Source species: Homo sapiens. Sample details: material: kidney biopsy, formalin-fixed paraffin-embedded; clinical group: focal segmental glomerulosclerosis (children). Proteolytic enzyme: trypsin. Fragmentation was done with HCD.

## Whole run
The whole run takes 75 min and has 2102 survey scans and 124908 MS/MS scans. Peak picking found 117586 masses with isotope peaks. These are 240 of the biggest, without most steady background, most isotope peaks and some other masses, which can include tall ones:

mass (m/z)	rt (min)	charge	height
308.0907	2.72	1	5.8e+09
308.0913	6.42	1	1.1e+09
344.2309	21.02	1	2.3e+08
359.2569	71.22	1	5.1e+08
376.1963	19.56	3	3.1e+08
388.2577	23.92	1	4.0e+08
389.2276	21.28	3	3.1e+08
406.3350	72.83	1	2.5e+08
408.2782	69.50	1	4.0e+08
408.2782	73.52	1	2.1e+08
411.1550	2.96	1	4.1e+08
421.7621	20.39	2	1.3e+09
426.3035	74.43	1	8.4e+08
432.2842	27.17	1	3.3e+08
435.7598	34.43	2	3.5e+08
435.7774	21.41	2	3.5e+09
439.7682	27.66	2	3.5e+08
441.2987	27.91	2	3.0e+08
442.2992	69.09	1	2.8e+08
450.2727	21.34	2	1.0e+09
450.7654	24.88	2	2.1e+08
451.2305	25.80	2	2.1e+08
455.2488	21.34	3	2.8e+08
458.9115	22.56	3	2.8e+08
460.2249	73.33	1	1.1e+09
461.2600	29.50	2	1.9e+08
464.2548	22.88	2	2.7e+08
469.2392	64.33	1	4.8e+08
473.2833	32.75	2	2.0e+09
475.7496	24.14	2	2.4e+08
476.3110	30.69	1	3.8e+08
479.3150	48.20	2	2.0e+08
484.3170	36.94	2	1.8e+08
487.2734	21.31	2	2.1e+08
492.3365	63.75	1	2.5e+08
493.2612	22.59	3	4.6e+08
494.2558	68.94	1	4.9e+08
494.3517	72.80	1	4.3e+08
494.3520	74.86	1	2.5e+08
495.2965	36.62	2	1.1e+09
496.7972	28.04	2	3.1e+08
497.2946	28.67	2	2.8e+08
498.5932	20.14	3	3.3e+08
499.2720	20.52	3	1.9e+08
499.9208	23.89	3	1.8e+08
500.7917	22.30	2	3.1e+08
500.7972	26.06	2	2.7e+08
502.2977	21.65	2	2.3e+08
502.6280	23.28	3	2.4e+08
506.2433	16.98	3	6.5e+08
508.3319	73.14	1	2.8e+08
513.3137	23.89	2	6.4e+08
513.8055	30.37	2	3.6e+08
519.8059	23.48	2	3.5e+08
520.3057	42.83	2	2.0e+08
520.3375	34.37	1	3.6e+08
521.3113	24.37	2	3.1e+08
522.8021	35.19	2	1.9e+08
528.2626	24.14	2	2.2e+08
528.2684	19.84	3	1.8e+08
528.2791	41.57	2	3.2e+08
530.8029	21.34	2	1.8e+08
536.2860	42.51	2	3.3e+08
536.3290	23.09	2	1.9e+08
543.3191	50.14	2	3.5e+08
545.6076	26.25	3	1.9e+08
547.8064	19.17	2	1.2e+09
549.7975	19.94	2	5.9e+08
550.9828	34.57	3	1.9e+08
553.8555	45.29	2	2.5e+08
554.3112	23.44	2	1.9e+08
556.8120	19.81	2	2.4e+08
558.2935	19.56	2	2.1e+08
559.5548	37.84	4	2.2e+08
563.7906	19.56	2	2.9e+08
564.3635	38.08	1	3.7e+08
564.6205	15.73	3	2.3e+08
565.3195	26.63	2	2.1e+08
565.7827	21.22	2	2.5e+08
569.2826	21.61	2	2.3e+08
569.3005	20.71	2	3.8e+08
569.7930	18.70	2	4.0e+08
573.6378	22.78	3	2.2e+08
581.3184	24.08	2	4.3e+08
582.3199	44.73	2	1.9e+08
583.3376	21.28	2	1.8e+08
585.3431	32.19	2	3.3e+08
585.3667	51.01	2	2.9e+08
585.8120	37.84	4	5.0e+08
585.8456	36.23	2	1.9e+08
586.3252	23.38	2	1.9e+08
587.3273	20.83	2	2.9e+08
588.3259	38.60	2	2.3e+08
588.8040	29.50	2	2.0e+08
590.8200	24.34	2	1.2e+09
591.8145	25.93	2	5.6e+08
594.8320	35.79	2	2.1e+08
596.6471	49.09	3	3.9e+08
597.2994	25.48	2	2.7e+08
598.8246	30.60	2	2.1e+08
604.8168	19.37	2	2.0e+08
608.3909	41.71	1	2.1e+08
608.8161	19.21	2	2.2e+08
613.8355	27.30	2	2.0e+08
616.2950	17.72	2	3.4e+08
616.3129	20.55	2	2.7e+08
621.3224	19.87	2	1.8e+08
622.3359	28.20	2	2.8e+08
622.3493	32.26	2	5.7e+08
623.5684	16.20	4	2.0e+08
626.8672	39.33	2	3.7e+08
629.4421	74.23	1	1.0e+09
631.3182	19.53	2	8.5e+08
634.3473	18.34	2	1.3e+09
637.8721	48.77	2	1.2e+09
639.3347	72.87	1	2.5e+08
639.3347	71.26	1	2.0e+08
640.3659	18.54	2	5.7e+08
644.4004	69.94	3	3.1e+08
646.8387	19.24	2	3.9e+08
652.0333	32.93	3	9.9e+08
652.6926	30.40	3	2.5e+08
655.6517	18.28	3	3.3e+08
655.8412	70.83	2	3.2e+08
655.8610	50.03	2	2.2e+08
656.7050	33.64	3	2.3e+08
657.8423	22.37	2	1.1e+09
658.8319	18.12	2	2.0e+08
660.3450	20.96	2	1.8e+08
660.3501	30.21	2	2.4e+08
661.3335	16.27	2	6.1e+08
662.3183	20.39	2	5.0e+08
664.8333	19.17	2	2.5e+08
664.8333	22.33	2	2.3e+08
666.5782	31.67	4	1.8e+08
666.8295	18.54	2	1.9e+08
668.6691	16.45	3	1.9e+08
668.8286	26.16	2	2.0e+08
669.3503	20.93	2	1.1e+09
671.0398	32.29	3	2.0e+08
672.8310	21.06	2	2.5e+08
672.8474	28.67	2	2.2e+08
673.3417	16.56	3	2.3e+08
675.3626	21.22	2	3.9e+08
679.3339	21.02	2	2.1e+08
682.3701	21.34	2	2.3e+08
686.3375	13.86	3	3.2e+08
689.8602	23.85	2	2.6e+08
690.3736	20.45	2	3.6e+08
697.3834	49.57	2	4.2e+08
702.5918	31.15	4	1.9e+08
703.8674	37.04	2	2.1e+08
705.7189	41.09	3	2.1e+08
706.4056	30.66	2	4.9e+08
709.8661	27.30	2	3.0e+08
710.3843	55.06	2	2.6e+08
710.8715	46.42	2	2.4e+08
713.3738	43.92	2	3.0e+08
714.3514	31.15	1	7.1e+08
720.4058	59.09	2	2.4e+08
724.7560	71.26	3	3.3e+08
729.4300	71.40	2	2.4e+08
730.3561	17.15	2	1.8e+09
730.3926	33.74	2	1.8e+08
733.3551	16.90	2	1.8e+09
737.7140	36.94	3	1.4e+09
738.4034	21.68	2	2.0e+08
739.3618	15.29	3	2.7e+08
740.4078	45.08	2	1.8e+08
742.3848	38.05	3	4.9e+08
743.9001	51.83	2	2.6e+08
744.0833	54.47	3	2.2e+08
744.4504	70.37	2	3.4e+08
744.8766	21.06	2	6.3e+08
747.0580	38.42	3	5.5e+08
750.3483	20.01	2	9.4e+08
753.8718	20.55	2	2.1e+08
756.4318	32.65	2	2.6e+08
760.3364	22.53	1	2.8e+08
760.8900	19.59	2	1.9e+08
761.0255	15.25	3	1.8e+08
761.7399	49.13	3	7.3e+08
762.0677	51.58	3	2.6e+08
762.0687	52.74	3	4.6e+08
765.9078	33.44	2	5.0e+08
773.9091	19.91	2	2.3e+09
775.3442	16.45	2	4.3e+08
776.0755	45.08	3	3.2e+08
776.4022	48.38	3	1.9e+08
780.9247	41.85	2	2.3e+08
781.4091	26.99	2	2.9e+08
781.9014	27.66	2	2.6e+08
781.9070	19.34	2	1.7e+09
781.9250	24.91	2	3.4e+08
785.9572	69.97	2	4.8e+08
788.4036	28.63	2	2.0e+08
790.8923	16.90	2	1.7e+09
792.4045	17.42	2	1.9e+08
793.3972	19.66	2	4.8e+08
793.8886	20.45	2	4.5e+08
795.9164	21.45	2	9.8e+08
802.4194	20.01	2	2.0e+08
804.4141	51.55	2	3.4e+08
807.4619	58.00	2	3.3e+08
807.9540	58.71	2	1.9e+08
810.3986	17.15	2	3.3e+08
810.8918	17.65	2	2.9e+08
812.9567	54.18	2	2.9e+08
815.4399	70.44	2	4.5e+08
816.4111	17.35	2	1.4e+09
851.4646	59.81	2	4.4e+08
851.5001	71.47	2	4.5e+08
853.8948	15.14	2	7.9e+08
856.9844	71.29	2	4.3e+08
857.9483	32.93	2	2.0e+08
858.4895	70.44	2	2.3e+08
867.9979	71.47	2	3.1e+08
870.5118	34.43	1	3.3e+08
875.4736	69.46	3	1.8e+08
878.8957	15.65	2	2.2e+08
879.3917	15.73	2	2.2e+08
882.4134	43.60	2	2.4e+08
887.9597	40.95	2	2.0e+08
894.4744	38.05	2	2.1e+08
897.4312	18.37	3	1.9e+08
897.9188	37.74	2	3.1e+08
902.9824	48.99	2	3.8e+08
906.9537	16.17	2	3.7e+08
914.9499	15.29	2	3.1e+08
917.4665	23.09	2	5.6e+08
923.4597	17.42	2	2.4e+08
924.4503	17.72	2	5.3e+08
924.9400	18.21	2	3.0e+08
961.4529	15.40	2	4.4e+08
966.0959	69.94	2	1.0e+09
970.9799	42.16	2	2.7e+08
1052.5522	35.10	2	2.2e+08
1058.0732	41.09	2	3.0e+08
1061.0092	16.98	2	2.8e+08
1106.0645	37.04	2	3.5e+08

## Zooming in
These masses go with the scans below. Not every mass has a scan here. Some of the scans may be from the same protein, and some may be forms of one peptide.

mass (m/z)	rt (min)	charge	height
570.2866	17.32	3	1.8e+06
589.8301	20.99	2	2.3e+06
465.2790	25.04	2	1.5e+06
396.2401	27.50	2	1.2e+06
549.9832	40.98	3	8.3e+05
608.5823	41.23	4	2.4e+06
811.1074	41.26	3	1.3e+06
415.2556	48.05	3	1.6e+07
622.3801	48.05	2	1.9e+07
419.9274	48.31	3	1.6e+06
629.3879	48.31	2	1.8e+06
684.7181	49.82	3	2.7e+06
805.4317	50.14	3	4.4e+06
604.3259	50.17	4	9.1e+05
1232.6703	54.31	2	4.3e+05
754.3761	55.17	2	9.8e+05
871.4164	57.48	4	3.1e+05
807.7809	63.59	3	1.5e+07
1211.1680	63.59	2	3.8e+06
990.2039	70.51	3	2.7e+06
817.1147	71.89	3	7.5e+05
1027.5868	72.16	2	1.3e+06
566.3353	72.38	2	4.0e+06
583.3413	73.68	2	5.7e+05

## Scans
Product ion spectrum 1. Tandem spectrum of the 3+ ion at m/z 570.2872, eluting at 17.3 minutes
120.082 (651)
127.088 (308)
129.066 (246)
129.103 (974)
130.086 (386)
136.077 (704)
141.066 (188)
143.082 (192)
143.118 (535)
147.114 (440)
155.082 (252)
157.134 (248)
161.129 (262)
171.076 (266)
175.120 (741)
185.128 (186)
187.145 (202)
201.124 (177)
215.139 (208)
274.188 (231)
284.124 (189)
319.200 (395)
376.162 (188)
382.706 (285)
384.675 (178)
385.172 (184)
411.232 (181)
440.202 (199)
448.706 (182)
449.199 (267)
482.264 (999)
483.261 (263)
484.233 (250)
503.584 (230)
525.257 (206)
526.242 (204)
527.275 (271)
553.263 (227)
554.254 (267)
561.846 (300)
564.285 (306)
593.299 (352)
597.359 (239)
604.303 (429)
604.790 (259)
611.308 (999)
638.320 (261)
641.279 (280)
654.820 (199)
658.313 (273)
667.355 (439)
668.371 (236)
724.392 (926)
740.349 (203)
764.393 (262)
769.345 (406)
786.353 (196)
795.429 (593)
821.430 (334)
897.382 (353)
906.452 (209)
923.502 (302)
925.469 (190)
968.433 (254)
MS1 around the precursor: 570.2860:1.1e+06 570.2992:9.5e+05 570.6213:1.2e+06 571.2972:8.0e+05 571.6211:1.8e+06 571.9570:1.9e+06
Fragment annotation: none made
Peptide: no confident match

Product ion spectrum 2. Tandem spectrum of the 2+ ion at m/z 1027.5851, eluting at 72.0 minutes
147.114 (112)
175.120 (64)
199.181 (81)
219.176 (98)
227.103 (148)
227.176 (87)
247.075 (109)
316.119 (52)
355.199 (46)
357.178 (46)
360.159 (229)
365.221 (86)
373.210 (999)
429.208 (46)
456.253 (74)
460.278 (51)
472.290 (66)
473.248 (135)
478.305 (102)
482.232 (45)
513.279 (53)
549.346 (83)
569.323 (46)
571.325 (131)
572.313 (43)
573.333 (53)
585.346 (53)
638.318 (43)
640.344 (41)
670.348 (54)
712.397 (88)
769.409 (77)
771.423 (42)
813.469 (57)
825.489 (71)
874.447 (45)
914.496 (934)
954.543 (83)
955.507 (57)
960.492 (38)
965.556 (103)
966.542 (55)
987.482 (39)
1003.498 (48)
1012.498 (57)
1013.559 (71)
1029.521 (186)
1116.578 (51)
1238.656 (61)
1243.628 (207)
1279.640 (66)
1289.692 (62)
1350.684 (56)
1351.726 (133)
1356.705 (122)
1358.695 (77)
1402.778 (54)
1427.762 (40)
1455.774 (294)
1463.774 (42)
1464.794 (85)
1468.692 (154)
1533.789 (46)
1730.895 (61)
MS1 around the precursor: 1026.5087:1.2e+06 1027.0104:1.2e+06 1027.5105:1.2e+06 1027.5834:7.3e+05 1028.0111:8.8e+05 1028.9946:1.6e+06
Fragment annotation:
m/z 147.11: y1 +K
m/z 373.21: y3 +PE
m/z 874.45: y8
m/z 1003.50: y9 +E
m/z 1116.58: y10 +L
m/z 1279.64: y11 +Y
m/z 1350.68: y12 +A
m/z 1463.77: y13 +L
m/z 914.50: y17^2
m/z 227.18: b2 +IL
m/z 478.31: b5 +PPG
m/z 355.20: y3-H2O
m/z 769.41: y7-H2O
m/z 199.18: a2
m/z 227.10: internal PE
m/z 365.22: internal LPPG
m/z 549.35: internal PPGLLA
Peptide: ILPPGLLAYLESSDLVPEK
Chance of being right: 99%

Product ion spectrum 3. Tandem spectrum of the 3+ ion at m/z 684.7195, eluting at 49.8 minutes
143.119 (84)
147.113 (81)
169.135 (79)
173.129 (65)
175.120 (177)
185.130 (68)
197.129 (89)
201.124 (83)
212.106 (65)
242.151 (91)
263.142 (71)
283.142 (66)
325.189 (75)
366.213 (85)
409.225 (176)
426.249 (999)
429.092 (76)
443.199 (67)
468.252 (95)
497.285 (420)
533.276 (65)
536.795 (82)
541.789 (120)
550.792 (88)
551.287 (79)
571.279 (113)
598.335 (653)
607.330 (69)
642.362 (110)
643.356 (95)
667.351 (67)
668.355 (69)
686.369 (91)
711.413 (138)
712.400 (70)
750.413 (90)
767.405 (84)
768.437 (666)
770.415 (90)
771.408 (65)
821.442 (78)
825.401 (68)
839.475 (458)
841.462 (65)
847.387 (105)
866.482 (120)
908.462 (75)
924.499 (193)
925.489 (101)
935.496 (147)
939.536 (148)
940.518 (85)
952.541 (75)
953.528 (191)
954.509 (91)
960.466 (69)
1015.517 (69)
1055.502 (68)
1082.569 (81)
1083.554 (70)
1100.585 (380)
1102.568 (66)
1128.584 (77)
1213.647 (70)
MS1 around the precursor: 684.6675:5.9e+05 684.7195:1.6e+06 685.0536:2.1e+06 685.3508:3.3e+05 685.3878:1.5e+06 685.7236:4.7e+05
Fragment annotation:
m/z 175.12: y1 +R
m/z 426.25: y4 +PPG
m/z 497.29: y5 +A
m/z 598.34: y6 +T
m/z 711.41: y7 +L
m/z 768.44: y8 +G
m/z 839.48: y9 +A
m/z 952.54: y10 +I
m/z 643.36: y13^2 +VSF
m/z 571.28: b6
m/z 767.41: b8 +PV
m/z 866.48: b9 +V
m/z 1100.59: b11 +SF
m/z 550.79: b11^2
m/z 1213.65: b12 +I
m/z 607.33: b12^2
m/z 409.23: y4-NH3
m/z 750.41: y8-H2O
m/z 935.50: b10-H2O
m/z 468.25: b10-H2O^2
m/z 1082.57: b11-H2O
m/z 1083.55: b11-NH3
m/z 541.79: b11-H2O^2
m/z 169.14: internal PV-CO
m/z 185.13: internal IA
m/z 197.13: internal PV
m/z 242.15: internal IAG
Peptide: SGPNSKPVVSFIAGLTAPPGR
Chance of being right: 99%

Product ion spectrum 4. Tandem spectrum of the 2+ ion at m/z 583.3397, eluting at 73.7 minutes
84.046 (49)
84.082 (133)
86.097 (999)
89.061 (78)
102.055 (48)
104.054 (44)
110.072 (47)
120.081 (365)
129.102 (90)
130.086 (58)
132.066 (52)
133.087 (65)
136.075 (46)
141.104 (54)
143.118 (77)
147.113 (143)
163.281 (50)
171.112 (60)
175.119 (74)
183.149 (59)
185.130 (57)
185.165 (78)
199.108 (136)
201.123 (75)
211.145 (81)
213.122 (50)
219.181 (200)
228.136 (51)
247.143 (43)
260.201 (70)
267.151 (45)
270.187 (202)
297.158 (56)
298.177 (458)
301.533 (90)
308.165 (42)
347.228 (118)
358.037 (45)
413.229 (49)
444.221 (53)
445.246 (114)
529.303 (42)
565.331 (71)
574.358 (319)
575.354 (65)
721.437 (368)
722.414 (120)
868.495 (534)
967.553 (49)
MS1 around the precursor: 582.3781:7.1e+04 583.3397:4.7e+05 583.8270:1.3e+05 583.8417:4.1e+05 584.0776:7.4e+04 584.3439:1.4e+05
Fragment annotation:
m/z 147.11: y1 +K
m/z 260.20: y2 +I
m/z 347.23: y3 +S
m/z 574.36: y6 +GGL
m/z 868.50: y8 +FF
m/z 199.11: b2 +[+27.9949]-VA
m/z 298.18: b3 +V
m/z 445.25: b4 +F
m/z 129.10: y1-H2O
m/z 130.09: y1-NH3
m/z 171.11: a2
m/z 201.12: internal LS
m/z 228.14: internal GGL
m/z 247.14: internal VF
m/z 84.08: immonium K-NH3
m/z 86.10: immonium L/I
m/z 120.08: immonium F
Peptide: [+27.9949]-VAVFFGGLSIK
Chance of being right: 90%

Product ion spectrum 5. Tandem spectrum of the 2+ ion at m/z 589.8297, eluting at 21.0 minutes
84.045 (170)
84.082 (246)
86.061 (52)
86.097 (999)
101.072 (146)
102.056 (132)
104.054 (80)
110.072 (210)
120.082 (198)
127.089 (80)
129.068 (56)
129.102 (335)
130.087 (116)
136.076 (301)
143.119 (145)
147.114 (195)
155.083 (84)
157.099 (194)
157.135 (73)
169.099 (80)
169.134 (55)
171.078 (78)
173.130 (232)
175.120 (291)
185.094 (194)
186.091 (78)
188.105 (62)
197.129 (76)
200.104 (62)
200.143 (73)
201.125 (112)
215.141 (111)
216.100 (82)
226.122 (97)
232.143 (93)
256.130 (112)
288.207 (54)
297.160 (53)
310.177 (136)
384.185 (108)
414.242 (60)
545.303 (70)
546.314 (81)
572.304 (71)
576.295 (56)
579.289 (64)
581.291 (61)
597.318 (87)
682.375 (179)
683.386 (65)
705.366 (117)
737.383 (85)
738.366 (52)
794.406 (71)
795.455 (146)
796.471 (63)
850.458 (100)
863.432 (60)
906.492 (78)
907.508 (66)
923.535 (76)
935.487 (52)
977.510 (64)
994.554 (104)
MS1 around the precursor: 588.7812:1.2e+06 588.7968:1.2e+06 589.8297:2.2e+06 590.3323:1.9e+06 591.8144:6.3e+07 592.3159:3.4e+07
Fragment annotation:
m/z 147.11: y1 +K
m/z 310.18: y2 +Y
m/z 682.38: y6
m/z 795.46: y7 +L
m/z 923.54: y8 +Q
m/z 994.55: y9 +A
m/z 546.31: y10^2 +P
m/z 185.09: b2 +SP
m/z 256.13: b3 +A
m/z 384.19: b4 +Q
m/z 129.10: y1-H2O
m/z 130.09: y1-NH3
m/z 906.49: y8-NH3
m/z 738.37: b8-H2O
m/z 157.10: a2
m/z 84.05: immonium Q-NH3
m/z 84.08: immonium K-NH3
m/z 86.10: immonium L/I
m/z 101.07: immonium Q
m/z 136.08: immonium Y
Peptide: SPAQLGTTIYK
Chance of being right: 99%

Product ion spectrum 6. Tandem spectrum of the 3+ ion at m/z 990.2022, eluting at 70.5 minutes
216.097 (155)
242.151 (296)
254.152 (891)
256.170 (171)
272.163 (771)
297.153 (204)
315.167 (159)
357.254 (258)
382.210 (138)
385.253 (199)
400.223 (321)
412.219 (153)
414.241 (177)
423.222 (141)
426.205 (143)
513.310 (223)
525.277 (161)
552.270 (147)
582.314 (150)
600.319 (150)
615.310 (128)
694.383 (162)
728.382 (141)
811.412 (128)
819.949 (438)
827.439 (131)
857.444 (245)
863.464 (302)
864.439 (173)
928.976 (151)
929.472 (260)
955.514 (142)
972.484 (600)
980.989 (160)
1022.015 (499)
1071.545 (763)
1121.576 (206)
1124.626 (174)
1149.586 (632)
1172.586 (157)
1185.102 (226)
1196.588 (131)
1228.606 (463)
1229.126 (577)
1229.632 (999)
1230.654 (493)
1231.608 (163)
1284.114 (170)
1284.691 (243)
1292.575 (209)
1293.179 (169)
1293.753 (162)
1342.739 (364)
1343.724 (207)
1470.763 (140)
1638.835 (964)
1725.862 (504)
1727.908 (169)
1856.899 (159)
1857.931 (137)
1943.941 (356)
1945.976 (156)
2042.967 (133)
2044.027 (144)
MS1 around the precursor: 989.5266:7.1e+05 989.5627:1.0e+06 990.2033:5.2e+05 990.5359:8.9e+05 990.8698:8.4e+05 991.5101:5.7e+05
Fragment annotation:
m/z 423.22: y3 +FEK
m/z 552.27: y4 +E
m/z 694.38: y5 +K[+14.0157]
m/z 857.44: y6 +Y
m/z 1229.63: y10
m/z 1342.74: y11 +L
m/z 1470.76: y12 +Q
m/z 819.95: y14^2 +PA
m/z 863.46: y15^2 +S
m/z 928.98: y16^2 +M
m/z 1943.94: y17 +S
m/z 972.48: y17^2
m/z 1022.02: y18^2 +V
m/z 1071.55: y19^2 +V
m/z 1149.59: y21^2 +GV
m/z 1185.10: y22^2 +A
m/z 272.16: b3 +ISA
m/z 513.31: b5 +LQ
m/z 728.38: b8 +SAG
m/z 811.41: y14-NH3^2
m/z 254.15: b3-H2O
m/z 582.31: b6-H2O
m/z 216.10: internal QS
m/z 242.15: internal LQ
m/z 297.15: internal PAQ
m/z 315.17: internal SAGV
m/z 929.47: y16^2 iso1
Peptide: ISALQSAGVVVSMSPAQLGTTIYK[+14.0157]EFEK
Chance of being right: 85%

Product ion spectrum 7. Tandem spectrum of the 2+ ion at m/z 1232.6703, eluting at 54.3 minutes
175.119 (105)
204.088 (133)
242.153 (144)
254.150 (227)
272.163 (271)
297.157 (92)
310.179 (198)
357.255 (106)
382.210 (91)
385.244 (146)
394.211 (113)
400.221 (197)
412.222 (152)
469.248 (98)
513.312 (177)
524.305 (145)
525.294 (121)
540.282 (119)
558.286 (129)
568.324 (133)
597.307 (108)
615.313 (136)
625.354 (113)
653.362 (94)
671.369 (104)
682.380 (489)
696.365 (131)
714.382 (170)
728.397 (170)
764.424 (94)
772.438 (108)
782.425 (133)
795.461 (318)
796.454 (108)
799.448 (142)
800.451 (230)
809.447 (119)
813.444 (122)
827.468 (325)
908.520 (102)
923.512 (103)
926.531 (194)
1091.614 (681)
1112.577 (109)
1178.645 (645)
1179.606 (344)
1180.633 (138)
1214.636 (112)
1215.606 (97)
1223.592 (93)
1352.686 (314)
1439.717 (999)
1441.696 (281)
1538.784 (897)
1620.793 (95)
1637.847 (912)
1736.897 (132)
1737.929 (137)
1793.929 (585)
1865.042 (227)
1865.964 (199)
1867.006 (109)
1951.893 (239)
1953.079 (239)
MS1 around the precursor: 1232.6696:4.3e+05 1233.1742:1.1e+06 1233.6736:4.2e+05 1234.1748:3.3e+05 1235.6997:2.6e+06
Fragment annotation: none made
Peptide: unidentified

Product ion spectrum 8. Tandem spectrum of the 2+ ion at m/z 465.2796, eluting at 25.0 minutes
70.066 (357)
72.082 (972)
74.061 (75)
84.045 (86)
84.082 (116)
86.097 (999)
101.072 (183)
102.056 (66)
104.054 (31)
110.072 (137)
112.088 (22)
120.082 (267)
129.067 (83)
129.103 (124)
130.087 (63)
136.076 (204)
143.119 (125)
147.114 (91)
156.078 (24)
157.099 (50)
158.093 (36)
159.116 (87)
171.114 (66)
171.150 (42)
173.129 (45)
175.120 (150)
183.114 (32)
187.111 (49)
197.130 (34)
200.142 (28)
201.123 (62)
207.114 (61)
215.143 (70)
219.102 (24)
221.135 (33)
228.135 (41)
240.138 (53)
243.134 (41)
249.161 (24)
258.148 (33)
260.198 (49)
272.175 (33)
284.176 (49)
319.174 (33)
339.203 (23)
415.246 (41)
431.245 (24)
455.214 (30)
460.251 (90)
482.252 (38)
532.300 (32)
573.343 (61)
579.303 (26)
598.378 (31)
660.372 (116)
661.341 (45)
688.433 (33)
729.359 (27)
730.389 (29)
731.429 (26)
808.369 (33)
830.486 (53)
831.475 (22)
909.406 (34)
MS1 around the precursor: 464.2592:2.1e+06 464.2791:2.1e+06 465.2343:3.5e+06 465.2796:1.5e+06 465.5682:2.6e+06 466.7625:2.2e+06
Fragment annotation:
m/z 175.12: y1 +R
m/z 460.25: y4 +GVE
m/z 573.34: y5 +I
m/z 660.37: y6 +S
m/z 830.49: y8 +GL
m/z 157.10: b2 +VG
m/z 158.09: y1-NH3
m/z 339.20: b4-H2O
m/z 129.10: a2
m/z 143.12: internal GL-CO
m/z 171.11: internal GL
m/z 173.13: internal LS-CO
m/z 183.11: internal LS-H2O
m/z 201.12: internal LS
m/z 240.14: internal GLS-H2O
m/z 258.15: internal GLS
m/z 72.08: immonium V
m/z 84.05: immonium E-H2O
m/z 86.10: immonium L/I
m/z 102.06: immonium E
m/z 112.09: immonium R-NH3
Peptide: VGLSIGVER
Chance of being right: 85%

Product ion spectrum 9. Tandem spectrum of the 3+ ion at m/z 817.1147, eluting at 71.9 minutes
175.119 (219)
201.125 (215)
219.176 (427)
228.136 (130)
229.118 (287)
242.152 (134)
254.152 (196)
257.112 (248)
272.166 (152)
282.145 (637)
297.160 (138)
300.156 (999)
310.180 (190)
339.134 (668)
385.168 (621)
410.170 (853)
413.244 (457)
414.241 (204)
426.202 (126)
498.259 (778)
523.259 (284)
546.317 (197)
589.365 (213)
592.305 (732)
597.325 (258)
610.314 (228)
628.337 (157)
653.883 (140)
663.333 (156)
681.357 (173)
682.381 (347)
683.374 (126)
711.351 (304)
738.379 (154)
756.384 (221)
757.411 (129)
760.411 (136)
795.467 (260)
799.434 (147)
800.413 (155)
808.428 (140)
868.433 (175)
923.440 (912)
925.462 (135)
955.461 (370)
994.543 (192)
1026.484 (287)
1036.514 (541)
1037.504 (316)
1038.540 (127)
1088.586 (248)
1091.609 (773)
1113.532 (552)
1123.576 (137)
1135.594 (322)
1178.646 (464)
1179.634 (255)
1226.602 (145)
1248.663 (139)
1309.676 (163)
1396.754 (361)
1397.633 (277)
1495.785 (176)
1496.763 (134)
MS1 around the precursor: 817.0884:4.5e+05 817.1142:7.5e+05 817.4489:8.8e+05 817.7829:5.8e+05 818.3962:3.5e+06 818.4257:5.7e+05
Compared with scan 5, this peptide measures about 1270.68 Da heavier. Shared peaks include that scan's y2, y6, y7, y9 and y10^2.
Fragment annotation:
m/z 310.18: y2 +YK
m/z 682.38: y6
m/z 795.47: y7 +L
m/z 994.54: y9 +AQ
m/z 1091.61: y10 +P
m/z 546.32: y10^2
m/z 1178.65: y11 +S
m/z 1309.68: y12 +M
m/z 1495.79: y14 +VS
m/z 229.12: b2 +[+27.9949]-IS
m/z 300.16: b3 +A
m/z 413.24: b4 +L
m/z 628.34: b6 +QS
m/z 756.38: b8 +AG
m/z 282.15: b3-H2O
m/z 610.31: b6-H2O
m/z 681.36: b7-H2O
m/z 738.38: b8-H2O
m/z 201.13: a2
m/z 228.14: internal AGV
Peptide: [+27.9949]-ISALQSAGVVVSMSPAQLGTTIYK
Chance of being right: 85%

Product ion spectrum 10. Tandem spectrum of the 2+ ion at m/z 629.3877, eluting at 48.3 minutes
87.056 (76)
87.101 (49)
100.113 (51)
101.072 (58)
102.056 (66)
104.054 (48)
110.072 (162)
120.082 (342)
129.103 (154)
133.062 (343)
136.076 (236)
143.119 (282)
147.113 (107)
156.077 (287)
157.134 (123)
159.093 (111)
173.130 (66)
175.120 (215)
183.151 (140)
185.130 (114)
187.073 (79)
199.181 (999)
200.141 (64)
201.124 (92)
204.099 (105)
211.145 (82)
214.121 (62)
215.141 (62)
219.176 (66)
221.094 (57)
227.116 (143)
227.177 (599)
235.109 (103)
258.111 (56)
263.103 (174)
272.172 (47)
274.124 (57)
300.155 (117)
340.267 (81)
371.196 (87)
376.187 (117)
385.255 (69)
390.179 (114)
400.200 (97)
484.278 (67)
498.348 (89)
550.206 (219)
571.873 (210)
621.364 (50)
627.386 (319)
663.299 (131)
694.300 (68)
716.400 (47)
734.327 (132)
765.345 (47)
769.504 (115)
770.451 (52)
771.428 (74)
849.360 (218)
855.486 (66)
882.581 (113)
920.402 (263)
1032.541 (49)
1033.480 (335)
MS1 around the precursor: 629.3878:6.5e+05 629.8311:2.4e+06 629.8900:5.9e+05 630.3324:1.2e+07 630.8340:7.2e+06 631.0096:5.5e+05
Fragment annotation:
m/z 175.12: y1 +R
m/z 627.39: y5
m/z 769.50: y6 +K[+14.0157]
m/z 385.26: y6^2
m/z 882.58: y7 +L
m/z 571.87: y9^2 +FL
m/z 263.10: b2 +DF
m/z 376.19: b3 +L
m/z 235.11: a2
m/z 102.06: immonium E
m/z 120.08: immonium F
Peptide: DFLLK[+14.0157]PELLR
Chance of being right: 90%

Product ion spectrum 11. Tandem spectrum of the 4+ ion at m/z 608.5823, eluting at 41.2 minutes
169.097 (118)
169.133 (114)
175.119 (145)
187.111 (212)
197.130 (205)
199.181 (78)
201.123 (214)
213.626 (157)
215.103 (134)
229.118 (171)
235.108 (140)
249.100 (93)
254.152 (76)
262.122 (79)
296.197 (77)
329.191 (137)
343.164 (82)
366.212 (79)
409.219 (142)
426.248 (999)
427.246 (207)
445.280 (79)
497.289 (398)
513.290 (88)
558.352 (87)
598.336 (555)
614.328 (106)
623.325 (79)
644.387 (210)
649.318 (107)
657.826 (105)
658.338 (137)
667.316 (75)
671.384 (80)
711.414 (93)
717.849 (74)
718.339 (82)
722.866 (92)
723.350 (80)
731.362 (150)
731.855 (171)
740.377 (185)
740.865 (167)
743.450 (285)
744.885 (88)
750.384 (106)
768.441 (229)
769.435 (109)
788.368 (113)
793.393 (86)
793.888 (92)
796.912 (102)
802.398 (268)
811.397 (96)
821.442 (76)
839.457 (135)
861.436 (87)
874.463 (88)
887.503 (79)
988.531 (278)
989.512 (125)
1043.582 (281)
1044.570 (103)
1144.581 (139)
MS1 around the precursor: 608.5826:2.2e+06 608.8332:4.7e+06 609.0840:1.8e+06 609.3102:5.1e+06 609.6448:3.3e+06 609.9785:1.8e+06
Against scan 3, this peptide measures about 379.16 Da heavier. Recurring here: scan 3's y1, y4, y5, y6, y7, y8 and y9. Shifted by that mass, divided by the ion's charge: scan 3's b11^2 to 740.38 (b14^2 here), b12^2 to 796.91 (b15^2 here).
Fragment annotation:
m/z 175.12: y1 +R
m/z 329.19: y3 +PG
m/z 426.25: y4 +P
m/z 213.63: y4^2
m/z 497.29: y5 +A
m/z 598.34: y6 +T
m/z 711.41: y7 +L
m/z 768.44: y8 +G
m/z 839.46: y9 +A
m/z 623.33: b12^2
m/z 740.38: b14^2 +SF
m/z 796.91: b15^2 +I
m/z 409.22: y4-NH3
m/z 249.10: b2-NH3
m/z 657.83: b13-H2O^2
m/z 731.36: b14-H2O^2
m/z 731.86: b14-NH3^2
m/z 296.20: internal PVV
Peptide: QHNSGPNSKPVVSFIAGLTAPPGR
Chance of being right: 90%

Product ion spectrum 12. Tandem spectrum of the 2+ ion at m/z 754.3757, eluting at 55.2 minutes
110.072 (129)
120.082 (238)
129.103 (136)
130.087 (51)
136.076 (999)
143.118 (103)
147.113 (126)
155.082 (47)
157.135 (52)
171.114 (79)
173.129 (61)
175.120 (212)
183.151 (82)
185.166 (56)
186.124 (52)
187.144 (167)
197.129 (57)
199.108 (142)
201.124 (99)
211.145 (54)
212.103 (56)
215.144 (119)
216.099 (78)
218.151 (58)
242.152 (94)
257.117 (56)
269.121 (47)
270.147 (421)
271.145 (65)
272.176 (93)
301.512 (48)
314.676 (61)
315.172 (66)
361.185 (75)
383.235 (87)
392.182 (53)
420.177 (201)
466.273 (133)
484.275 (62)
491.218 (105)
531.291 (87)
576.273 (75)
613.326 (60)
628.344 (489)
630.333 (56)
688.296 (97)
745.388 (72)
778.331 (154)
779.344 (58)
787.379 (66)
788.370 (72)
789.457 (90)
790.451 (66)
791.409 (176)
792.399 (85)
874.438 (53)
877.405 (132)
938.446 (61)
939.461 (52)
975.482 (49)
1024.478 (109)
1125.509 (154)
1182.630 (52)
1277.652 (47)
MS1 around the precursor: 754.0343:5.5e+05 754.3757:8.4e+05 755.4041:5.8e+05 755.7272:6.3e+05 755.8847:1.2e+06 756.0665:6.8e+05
Fragment annotation:
m/z 147.11: y1 +K
m/z 218.15: y2 +A
m/z 576.27: y5 +END
m/z 778.33: y7 +SD
m/z 877.41: y8 +V
m/z 1024.48: y9 +F
m/z 1125.51: y10 +T
m/z 199.11: b2 +[+27.9949]-GL
m/z 270.15: b3 +A
m/z 383.24: b4 +I
m/z 484.28: b5 +T
m/z 129.10: y1-H2O
m/z 130.09: y1-NH3
m/z 201.12: y2-NH3
m/z 315.17: y3-H2O
m/z 466.27: b5-H2O
m/z 613.33: b6-H2O
m/z 171.11: a2
m/z 242.15: a3
m/z 120.08: immonium F
Peptide: [+27.9949]-GLAITFVSDENDAK
Chance of being right: 85%

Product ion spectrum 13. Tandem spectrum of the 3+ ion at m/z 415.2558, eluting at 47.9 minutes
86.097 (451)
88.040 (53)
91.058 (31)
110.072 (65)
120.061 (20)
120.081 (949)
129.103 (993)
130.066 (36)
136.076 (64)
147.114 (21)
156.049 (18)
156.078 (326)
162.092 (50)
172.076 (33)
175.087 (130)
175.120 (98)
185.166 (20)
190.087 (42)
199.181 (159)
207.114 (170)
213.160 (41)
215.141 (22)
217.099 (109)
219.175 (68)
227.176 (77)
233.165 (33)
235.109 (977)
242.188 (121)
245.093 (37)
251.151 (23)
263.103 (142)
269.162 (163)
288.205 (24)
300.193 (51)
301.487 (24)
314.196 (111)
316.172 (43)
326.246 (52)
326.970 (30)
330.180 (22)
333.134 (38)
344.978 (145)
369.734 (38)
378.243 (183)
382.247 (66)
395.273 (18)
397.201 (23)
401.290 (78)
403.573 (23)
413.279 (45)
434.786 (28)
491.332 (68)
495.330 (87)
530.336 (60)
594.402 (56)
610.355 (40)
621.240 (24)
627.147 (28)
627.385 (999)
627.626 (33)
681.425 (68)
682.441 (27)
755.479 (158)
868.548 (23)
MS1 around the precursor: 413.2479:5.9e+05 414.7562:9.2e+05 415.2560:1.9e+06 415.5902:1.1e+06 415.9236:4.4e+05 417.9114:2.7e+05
Relative to scan 10, this peptide measures about 14.02 Da lighter. Shared peaks include that scan's b2, y1 and y5. Shifted by that mass, divided by the ion's charge: scan 10's y6 to 755.48, y6^2 to 378.24.
Fragment annotation:
m/z 175.12: y1 +R
m/z 288.21: y2 +L
m/z 401.29: y3 +L
m/z 530.34: y4 +E
m/z 627.39: y5 +P
m/z 314.20: y5^2
m/z 755.48: y6 +K
m/z 378.24: y6^2
m/z 434.79: y7^2 +L
m/z 491.33: y8^2 +L
m/z 263.10: b2 +DF
m/z 610.36: y5-NH3
m/z 369.73: y6-NH3^2
m/z 245.09: b2-H2O
m/z 88.04: a1
m/z 235.11: a2
m/z 199.18: internal LL-CO
m/z 227.18: internal LL
m/z 242.19: internal LK
m/z 86.10: immonium L/I
m/z 120.08: immonium F
Peptide: DFLLKPELLR
Chance of being right: 99%

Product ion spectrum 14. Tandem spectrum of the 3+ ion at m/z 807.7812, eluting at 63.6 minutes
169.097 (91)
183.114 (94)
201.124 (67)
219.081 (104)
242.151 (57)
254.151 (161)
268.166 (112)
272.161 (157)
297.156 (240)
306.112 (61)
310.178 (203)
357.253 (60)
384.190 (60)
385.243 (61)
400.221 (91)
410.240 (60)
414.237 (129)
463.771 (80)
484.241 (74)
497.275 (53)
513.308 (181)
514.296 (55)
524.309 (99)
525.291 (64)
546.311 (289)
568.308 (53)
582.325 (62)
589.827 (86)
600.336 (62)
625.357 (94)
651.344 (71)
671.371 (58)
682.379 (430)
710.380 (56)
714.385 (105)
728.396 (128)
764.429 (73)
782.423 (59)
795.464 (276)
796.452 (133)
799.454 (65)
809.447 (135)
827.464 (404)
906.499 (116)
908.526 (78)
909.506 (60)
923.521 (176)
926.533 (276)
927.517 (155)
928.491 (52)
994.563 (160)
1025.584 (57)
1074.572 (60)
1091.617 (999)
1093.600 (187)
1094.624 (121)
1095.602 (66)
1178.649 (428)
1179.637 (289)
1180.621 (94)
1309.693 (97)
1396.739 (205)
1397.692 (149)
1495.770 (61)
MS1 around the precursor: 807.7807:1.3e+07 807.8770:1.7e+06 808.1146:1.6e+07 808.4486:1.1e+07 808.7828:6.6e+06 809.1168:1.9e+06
Against scan 9, the neutral mass is about 28.00 Da lighter. Recurring here: that scan's y6, y7, y9, y10, y10^2, y11, y12 and y14. Shifted by that mass: that scan's b2 to 201.12, b3 to 272.16, b4 to 385.24, b6 to 600.34, b8 to 728.40.
Fragment annotation:
m/z 310.18: y2 +YK
m/z 524.31: y4 +TI
m/z 625.36: y5 +T
m/z 682.38: y6 +G
m/z 795.46: y7 +L
m/z 923.52: y8 +Q
m/z 994.56: y9 +A
m/z 1091.62: y10 +P
m/z 546.31: y10^2
m/z 1178.65: y11 +S
m/z 589.83: y11^2
m/z 1309.69: y12 +M
m/z 1396.74: y13 +S
m/z 1495.77: y14 +V
m/z 201.12: b2 +IS
m/z 272.16: b3 +A
m/z 385.24: b4 +L
m/z 513.31: b5 +Q
m/z 600.34: b6 +S
m/z 671.37: b7 +A
m/z 728.40: b8 +G
m/z 827.46: b9 +V
m/z 926.53: b10 +V
m/z 906.50: y8-NH3
m/z 1074.57: y10-NH3
m/z 183.11: b2-H2O
m/z 254.15: b3-H2O
m/z 582.33: b6-H2O
m/z 710.38: b8-H2O
m/z 809.45: b9-H2O
m/z 908.53: b10-H2O
m/z 909.51: b10-NH3
m/z 1094.62: b12-H2O
m/z 1095.60: b12-NH3
m/z 357.25: a4
m/z 169.10: internal PA
m/z 219.08: internal SM
m/z 242.15: internal LQ
m/z 297.16: internal PAQ
m/z 306.11: internal SMS
m/z 384.19: internal SPAQ
m/z 400.22: internal SALQ
m/z 410.24: internal PAQL
m/z 568.31: internal PAQLGT
Peptide: ISALQSAGVVVSMSPAQLGTTIYK
Chance of being right: 99%

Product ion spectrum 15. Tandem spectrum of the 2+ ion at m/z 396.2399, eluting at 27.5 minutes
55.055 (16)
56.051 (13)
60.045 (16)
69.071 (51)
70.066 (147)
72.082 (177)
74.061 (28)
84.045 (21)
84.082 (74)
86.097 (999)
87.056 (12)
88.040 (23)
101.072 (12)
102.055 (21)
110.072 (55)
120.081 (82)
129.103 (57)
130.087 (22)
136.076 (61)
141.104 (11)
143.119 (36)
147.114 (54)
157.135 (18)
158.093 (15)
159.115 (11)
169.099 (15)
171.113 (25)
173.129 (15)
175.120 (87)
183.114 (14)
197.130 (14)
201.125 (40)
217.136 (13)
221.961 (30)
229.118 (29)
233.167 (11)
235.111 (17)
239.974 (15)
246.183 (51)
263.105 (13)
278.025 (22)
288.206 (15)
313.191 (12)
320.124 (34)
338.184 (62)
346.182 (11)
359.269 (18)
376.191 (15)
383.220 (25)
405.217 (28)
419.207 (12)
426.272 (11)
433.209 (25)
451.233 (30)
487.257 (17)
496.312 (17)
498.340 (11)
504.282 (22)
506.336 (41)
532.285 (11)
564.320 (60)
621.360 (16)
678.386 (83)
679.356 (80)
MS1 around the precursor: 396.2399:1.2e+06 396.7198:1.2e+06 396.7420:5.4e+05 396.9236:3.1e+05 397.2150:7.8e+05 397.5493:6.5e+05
Fragment annotation:
m/z 147.11: y1 +K
m/z 246.18: y2 +V
m/z 359.27: y3 +L
m/z 506.34: y4 +F
m/z 621.36: y5 +D
m/z 678.39: y6 +G
m/z 171.11: b2 +IG
m/z 433.21: b4 +DF
m/z 129.10: y1-H2O
m/z 130.09: y1-NH3
m/z 143.12: a2
m/z 405.22: a4
m/z 235.11: internal DF-CO
m/z 263.11: internal DF
m/z 320.12: internal GDF
m/z 376.19: internal DFL
m/z 72.08: immonium V
m/z 84.08: immonium K-NH3
m/z 86.10: immonium L/I
m/z 88.04: immonium D
m/z 120.08: immonium F
Peptide: IGDFLVK
Chance of being right: 95%

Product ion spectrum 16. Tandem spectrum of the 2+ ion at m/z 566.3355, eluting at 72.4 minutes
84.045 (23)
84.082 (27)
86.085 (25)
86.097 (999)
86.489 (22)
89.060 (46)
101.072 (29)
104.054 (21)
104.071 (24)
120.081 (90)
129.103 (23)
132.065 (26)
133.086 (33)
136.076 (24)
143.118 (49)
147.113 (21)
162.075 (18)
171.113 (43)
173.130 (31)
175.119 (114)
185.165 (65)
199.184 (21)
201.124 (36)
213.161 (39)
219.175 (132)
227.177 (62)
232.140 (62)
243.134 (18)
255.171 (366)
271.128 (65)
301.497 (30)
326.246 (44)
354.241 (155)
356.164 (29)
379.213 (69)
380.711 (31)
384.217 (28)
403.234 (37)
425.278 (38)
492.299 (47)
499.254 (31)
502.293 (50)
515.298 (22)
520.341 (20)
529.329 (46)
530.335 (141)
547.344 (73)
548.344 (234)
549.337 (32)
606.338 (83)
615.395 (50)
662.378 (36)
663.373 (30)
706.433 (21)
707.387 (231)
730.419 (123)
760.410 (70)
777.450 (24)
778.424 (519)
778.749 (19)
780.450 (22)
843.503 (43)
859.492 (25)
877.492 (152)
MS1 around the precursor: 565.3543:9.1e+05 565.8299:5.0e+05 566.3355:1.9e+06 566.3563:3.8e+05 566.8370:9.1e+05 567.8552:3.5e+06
Fragment annotation:
m/z 175.12: y1 +R
m/z 232.14: y2 +G
m/z 379.21: y3 +F
m/z 492.30: y4 +L
m/z 606.34: y5 +N
m/z 707.39: y6 +T
m/z 778.42: y7 +A
m/z 877.49: y8 +V
m/z 255.17: b2 +[+27.9949]-IL
m/z 354.24: b3 +V
m/z 425.28: b4 +A
m/z 760.41: y7-H2O
m/z 380.71: y7-H2O^2
m/z 859.49: y8-H2O
m/z 227.18: a2
m/z 326.25: a3
m/z 143.12: internal VA-CO
m/z 171.11: internal VA
m/z 185.17: internal LV-CO
m/z 213.16: internal LV
m/z 86.10: immonium L/I
m/z 120.08: immonium F
Peptide: [+27.9949]-ILVATNLFGR
Chance of being right: 85%

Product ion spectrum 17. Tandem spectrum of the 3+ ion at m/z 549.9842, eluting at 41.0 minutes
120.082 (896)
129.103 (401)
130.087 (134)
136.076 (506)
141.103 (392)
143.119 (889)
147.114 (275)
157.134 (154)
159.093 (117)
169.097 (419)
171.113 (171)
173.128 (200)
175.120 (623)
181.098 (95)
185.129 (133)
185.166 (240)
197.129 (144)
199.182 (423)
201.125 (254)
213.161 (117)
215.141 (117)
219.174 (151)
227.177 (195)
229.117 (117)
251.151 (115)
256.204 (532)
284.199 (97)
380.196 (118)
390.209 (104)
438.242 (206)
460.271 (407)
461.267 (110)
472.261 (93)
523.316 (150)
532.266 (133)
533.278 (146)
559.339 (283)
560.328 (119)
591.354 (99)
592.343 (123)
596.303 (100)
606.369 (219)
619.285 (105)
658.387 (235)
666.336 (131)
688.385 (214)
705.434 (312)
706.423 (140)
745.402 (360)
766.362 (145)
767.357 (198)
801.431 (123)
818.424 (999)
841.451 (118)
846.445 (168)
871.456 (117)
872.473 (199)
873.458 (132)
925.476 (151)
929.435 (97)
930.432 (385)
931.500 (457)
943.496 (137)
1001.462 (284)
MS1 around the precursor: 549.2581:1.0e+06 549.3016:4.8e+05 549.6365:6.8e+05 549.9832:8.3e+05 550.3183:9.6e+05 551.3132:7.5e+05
Fragment annotation:
m/z 175.12: y1 +R
m/z 460.27: y3 +WV
m/z 559.34: y4 +V
m/z 688.39: y5 +E
m/z 745.40: y6 +G
m/z 846.45: y7 +T
m/z 943.50: y8 +P
m/z 472.26: y8^2
m/z 227.18: b2 +LL
m/z 606.37: b5 +LHE
m/z 705.43: b6 +V
m/z 199.18: a2
m/z 380.20: internal LHE
m/z 159.09: immonium W
Peptide: LLLHEVPTGEVWVR
Chance of being right: 99%

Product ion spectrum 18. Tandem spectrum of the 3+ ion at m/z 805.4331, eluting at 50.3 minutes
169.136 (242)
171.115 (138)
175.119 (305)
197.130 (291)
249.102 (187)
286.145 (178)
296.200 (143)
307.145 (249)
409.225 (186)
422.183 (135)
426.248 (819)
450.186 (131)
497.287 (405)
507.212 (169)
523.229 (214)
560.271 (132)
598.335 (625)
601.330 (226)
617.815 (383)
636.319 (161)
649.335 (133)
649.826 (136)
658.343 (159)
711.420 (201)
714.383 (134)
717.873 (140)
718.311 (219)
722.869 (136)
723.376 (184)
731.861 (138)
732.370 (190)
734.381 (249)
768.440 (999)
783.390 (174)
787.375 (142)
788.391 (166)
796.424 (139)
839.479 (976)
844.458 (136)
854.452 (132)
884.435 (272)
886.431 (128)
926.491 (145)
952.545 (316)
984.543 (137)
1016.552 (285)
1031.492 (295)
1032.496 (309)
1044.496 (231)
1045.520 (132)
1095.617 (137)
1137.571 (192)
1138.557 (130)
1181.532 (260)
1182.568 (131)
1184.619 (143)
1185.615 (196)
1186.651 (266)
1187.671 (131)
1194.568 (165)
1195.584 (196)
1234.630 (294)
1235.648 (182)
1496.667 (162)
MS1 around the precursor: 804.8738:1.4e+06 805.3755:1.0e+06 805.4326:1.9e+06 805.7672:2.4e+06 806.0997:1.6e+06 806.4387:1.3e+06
Relative to scan 11, this peptide measures about 17.02 Da lighter. The peaks in common include that scan's y1, y4, y5, y6, y7 and y8. Moved by the same mass, divided by the ion's charge: scan 11's b14^2 to 731.86.
Fragment annotation:
m/z 175.12: y1 +R
m/z 426.25: y4 +PPG
m/z 497.29: y5 +A
m/z 598.34: y6 +T
m/z 711.42: y7 +L
m/z 768.44: y8 +G
m/z 839.48: y9 +A
m/z 1186.65: y12 +SFI
m/z 249.10: b2 +[-17.0265]-QH
m/z 731.86: b14^2
m/z 409.23: y4-NH3
m/z 296.20: internal PVV
Peptide: [-17.0265]-QHNSGPNSKPVVSFIAGLTAPPGR
Chance of being right: 90%

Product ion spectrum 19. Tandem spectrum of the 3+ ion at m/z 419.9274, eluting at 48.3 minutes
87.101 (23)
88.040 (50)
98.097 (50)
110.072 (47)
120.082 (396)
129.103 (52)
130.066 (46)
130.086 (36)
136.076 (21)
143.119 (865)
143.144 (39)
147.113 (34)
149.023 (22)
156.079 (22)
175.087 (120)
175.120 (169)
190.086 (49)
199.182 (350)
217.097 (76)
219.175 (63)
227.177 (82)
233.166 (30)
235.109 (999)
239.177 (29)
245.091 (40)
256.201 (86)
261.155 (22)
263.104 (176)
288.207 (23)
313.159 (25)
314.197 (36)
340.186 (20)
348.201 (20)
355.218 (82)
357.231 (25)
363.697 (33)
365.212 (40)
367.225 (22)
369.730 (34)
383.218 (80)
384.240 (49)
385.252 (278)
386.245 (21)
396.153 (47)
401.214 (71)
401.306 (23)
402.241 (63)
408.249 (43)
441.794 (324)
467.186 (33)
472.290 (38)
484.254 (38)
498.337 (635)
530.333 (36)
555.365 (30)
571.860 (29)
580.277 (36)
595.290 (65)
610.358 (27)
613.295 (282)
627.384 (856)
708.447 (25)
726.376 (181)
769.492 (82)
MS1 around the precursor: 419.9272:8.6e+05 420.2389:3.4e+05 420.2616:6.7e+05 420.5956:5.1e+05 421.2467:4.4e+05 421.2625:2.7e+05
The same neutral mass as scan 10, at another charge and at about the same time. The peaks in common include scan 10's b2, y1, y5, y6 and y6^2.
Fragment annotation:
m/z 175.12: y1 +R
m/z 288.21: y2 +L
m/z 530.33: y4 +EL
m/z 627.38: y5 +P
m/z 314.20: y5^2
m/z 769.49: y6 +K[+14.0157]
m/z 385.25: y6^2
m/z 441.79: y7^2 +L
m/z 498.34: y8^2 +L
m/z 263.10: b2 +DF
m/z 610.36: y5-NH3
m/z 245.09: b2-H2O
m/z 88.04: a1
m/z 235.11: a2
m/z 199.18: internal LL-CO
m/z 227.18: internal LL
m/z 256.20: internal LK[+14.0157]
m/z 340.19: internal PEL
m/z 120.08: immonium F
Peptide: DFLLK[+14.0157]PELLR
Chance of being right: 90%

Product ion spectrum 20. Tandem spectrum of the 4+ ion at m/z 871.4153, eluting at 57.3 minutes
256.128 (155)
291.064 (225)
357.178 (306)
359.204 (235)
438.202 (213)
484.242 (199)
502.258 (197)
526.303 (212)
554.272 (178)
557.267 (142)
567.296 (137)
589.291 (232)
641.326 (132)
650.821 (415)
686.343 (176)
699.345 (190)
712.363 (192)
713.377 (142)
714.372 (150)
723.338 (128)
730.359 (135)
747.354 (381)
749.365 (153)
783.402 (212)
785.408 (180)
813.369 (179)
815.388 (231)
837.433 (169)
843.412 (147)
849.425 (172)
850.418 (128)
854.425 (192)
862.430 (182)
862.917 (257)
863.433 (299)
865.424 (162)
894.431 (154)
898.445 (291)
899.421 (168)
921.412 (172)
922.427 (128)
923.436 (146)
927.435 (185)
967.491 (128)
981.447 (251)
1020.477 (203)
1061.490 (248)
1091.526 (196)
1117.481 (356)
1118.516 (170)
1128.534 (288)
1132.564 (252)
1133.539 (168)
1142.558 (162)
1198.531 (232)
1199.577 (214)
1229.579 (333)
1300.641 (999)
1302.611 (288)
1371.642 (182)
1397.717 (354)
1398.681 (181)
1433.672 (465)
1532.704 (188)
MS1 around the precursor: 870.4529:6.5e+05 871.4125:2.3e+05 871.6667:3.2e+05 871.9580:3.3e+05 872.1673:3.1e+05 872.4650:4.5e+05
Fragment annotation:
m/z 526.30: y4
m/z 641.33: y5 +D
m/z 712.36: y6 +A
m/z 783.40: y7 +A
m/z 898.45: y8 +D
m/z 1061.49: y9 +Y
m/z 1300.64: y12 +PAA
m/z 650.82: y12^2
m/z 1371.64: y13 +A
m/z 686.34: y13^2
m/z 843.41: y16^2 +WGA
m/z 927.44: y18^2 +PA
m/z 1118.52: y33^3
m/z 557.27: b6
m/z 438.20: b5-H2O
m/z 749.37: b8-H2O
m/z 967.49: b10-H2O
m/z 256.13: internal APS
Peptide: [+42.0106]-SAPSATPIFAPGENC[+57.0215]SPAWGAAPAAYDAADTHLR
Chance of being right: 90%

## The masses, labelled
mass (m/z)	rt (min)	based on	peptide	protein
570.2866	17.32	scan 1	not assigned	-
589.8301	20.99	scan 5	SPAQLGTTIYK	SUCLG1
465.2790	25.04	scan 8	VGLSIGVER	HARS1 (or a close relative)
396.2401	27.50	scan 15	IGDFLVK	HARS1
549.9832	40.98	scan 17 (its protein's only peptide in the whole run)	LLLHEVPTGEVWVR	ITSN2 (rests on one peptide)
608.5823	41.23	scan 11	QHNSGPNSKPVVSFIAGLTAPPGR	SUCLG1
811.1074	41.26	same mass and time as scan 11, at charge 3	QHNSGPNSKPVVSFIAGLTAPPGR	SUCLG1
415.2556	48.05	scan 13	DFLLKPELLR	DDX39B (or a close relative)
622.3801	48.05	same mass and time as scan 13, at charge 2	DFLLKPELLR	DDX39B (or a close relative)
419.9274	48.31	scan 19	DFLLK[+14.0157]PELLR	DDX39B (or a close relative)
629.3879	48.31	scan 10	DFLLK[+14.0157]PELLR	DDX39B (or a close relative)
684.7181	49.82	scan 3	SGPNSKPVVSFIAGLTAPPGR	SUCLG1
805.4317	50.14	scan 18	[-17.0265]-QHNSGPNSKPVVSFIAGLTAPPGR	SUCLG1
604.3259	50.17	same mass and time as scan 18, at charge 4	[-17.0265]-QHNSGPNSKPVVSFIAGLTAPPGR	SUCLG1
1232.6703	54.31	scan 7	not assigned	-
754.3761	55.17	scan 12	[+27.9949]-GLAITFVSDENDAK	DDX39B (or a close relative)
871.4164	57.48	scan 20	[+42.0106]-SAPSATPIFAPGENC[+57.0215]SPAWGAAPAAYDAADTHLR	GAMT
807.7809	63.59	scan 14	ISALQSAGVVVSMSPAQLGTTIYK	SUCLG1
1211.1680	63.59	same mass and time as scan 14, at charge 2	ISALQSAGVVVSMSPAQLGTTIYK	SUCLG1
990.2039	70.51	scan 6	ISALQSAGVVVSMSPAQLGTTIYK[+14.0157]EFEK	SUCLG1
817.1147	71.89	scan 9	[+27.9949]-ISALQSAGVVVSMSPAQLGTTIYK	SUCLG1
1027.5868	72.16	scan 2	ILPPGLLAYLESSDLVPEK	DNAJC13
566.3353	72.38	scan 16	[+27.9949]-ILVATNLFGR	DDX39B (or a close relative)
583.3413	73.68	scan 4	[+27.9949]-VAVFFGGLSIK	DDX39B

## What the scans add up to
- Scans 3, 5, 6, 9, 11, 14 and 18: 5 peptides of Succinate--CoA ligase [ADP/GDP-forming] subunit alpha, mitochondrial (SUCLG1, P53597). These scans cover residues 272-295 and 315-342 of its 346 residues.
- Scans 4, 10, 12, 13, 16 and 19: 4 peptides of Spliceosome RNA helicase DDX39B (DDX39B, Q13838). These scans cover residues 49-58, 145-155, 340-349 and 385-398 of its 428 residues. 3 of the peptides could also come from a close relative.
- Scans 8 and 15: 2 peptides of Histidine--tRNA ligase, cytoplasmic (HARS1, P12081). These scans cover residues 204-210 and 380-388 of its 509 residues. 1 of the peptides could also come from a close relative.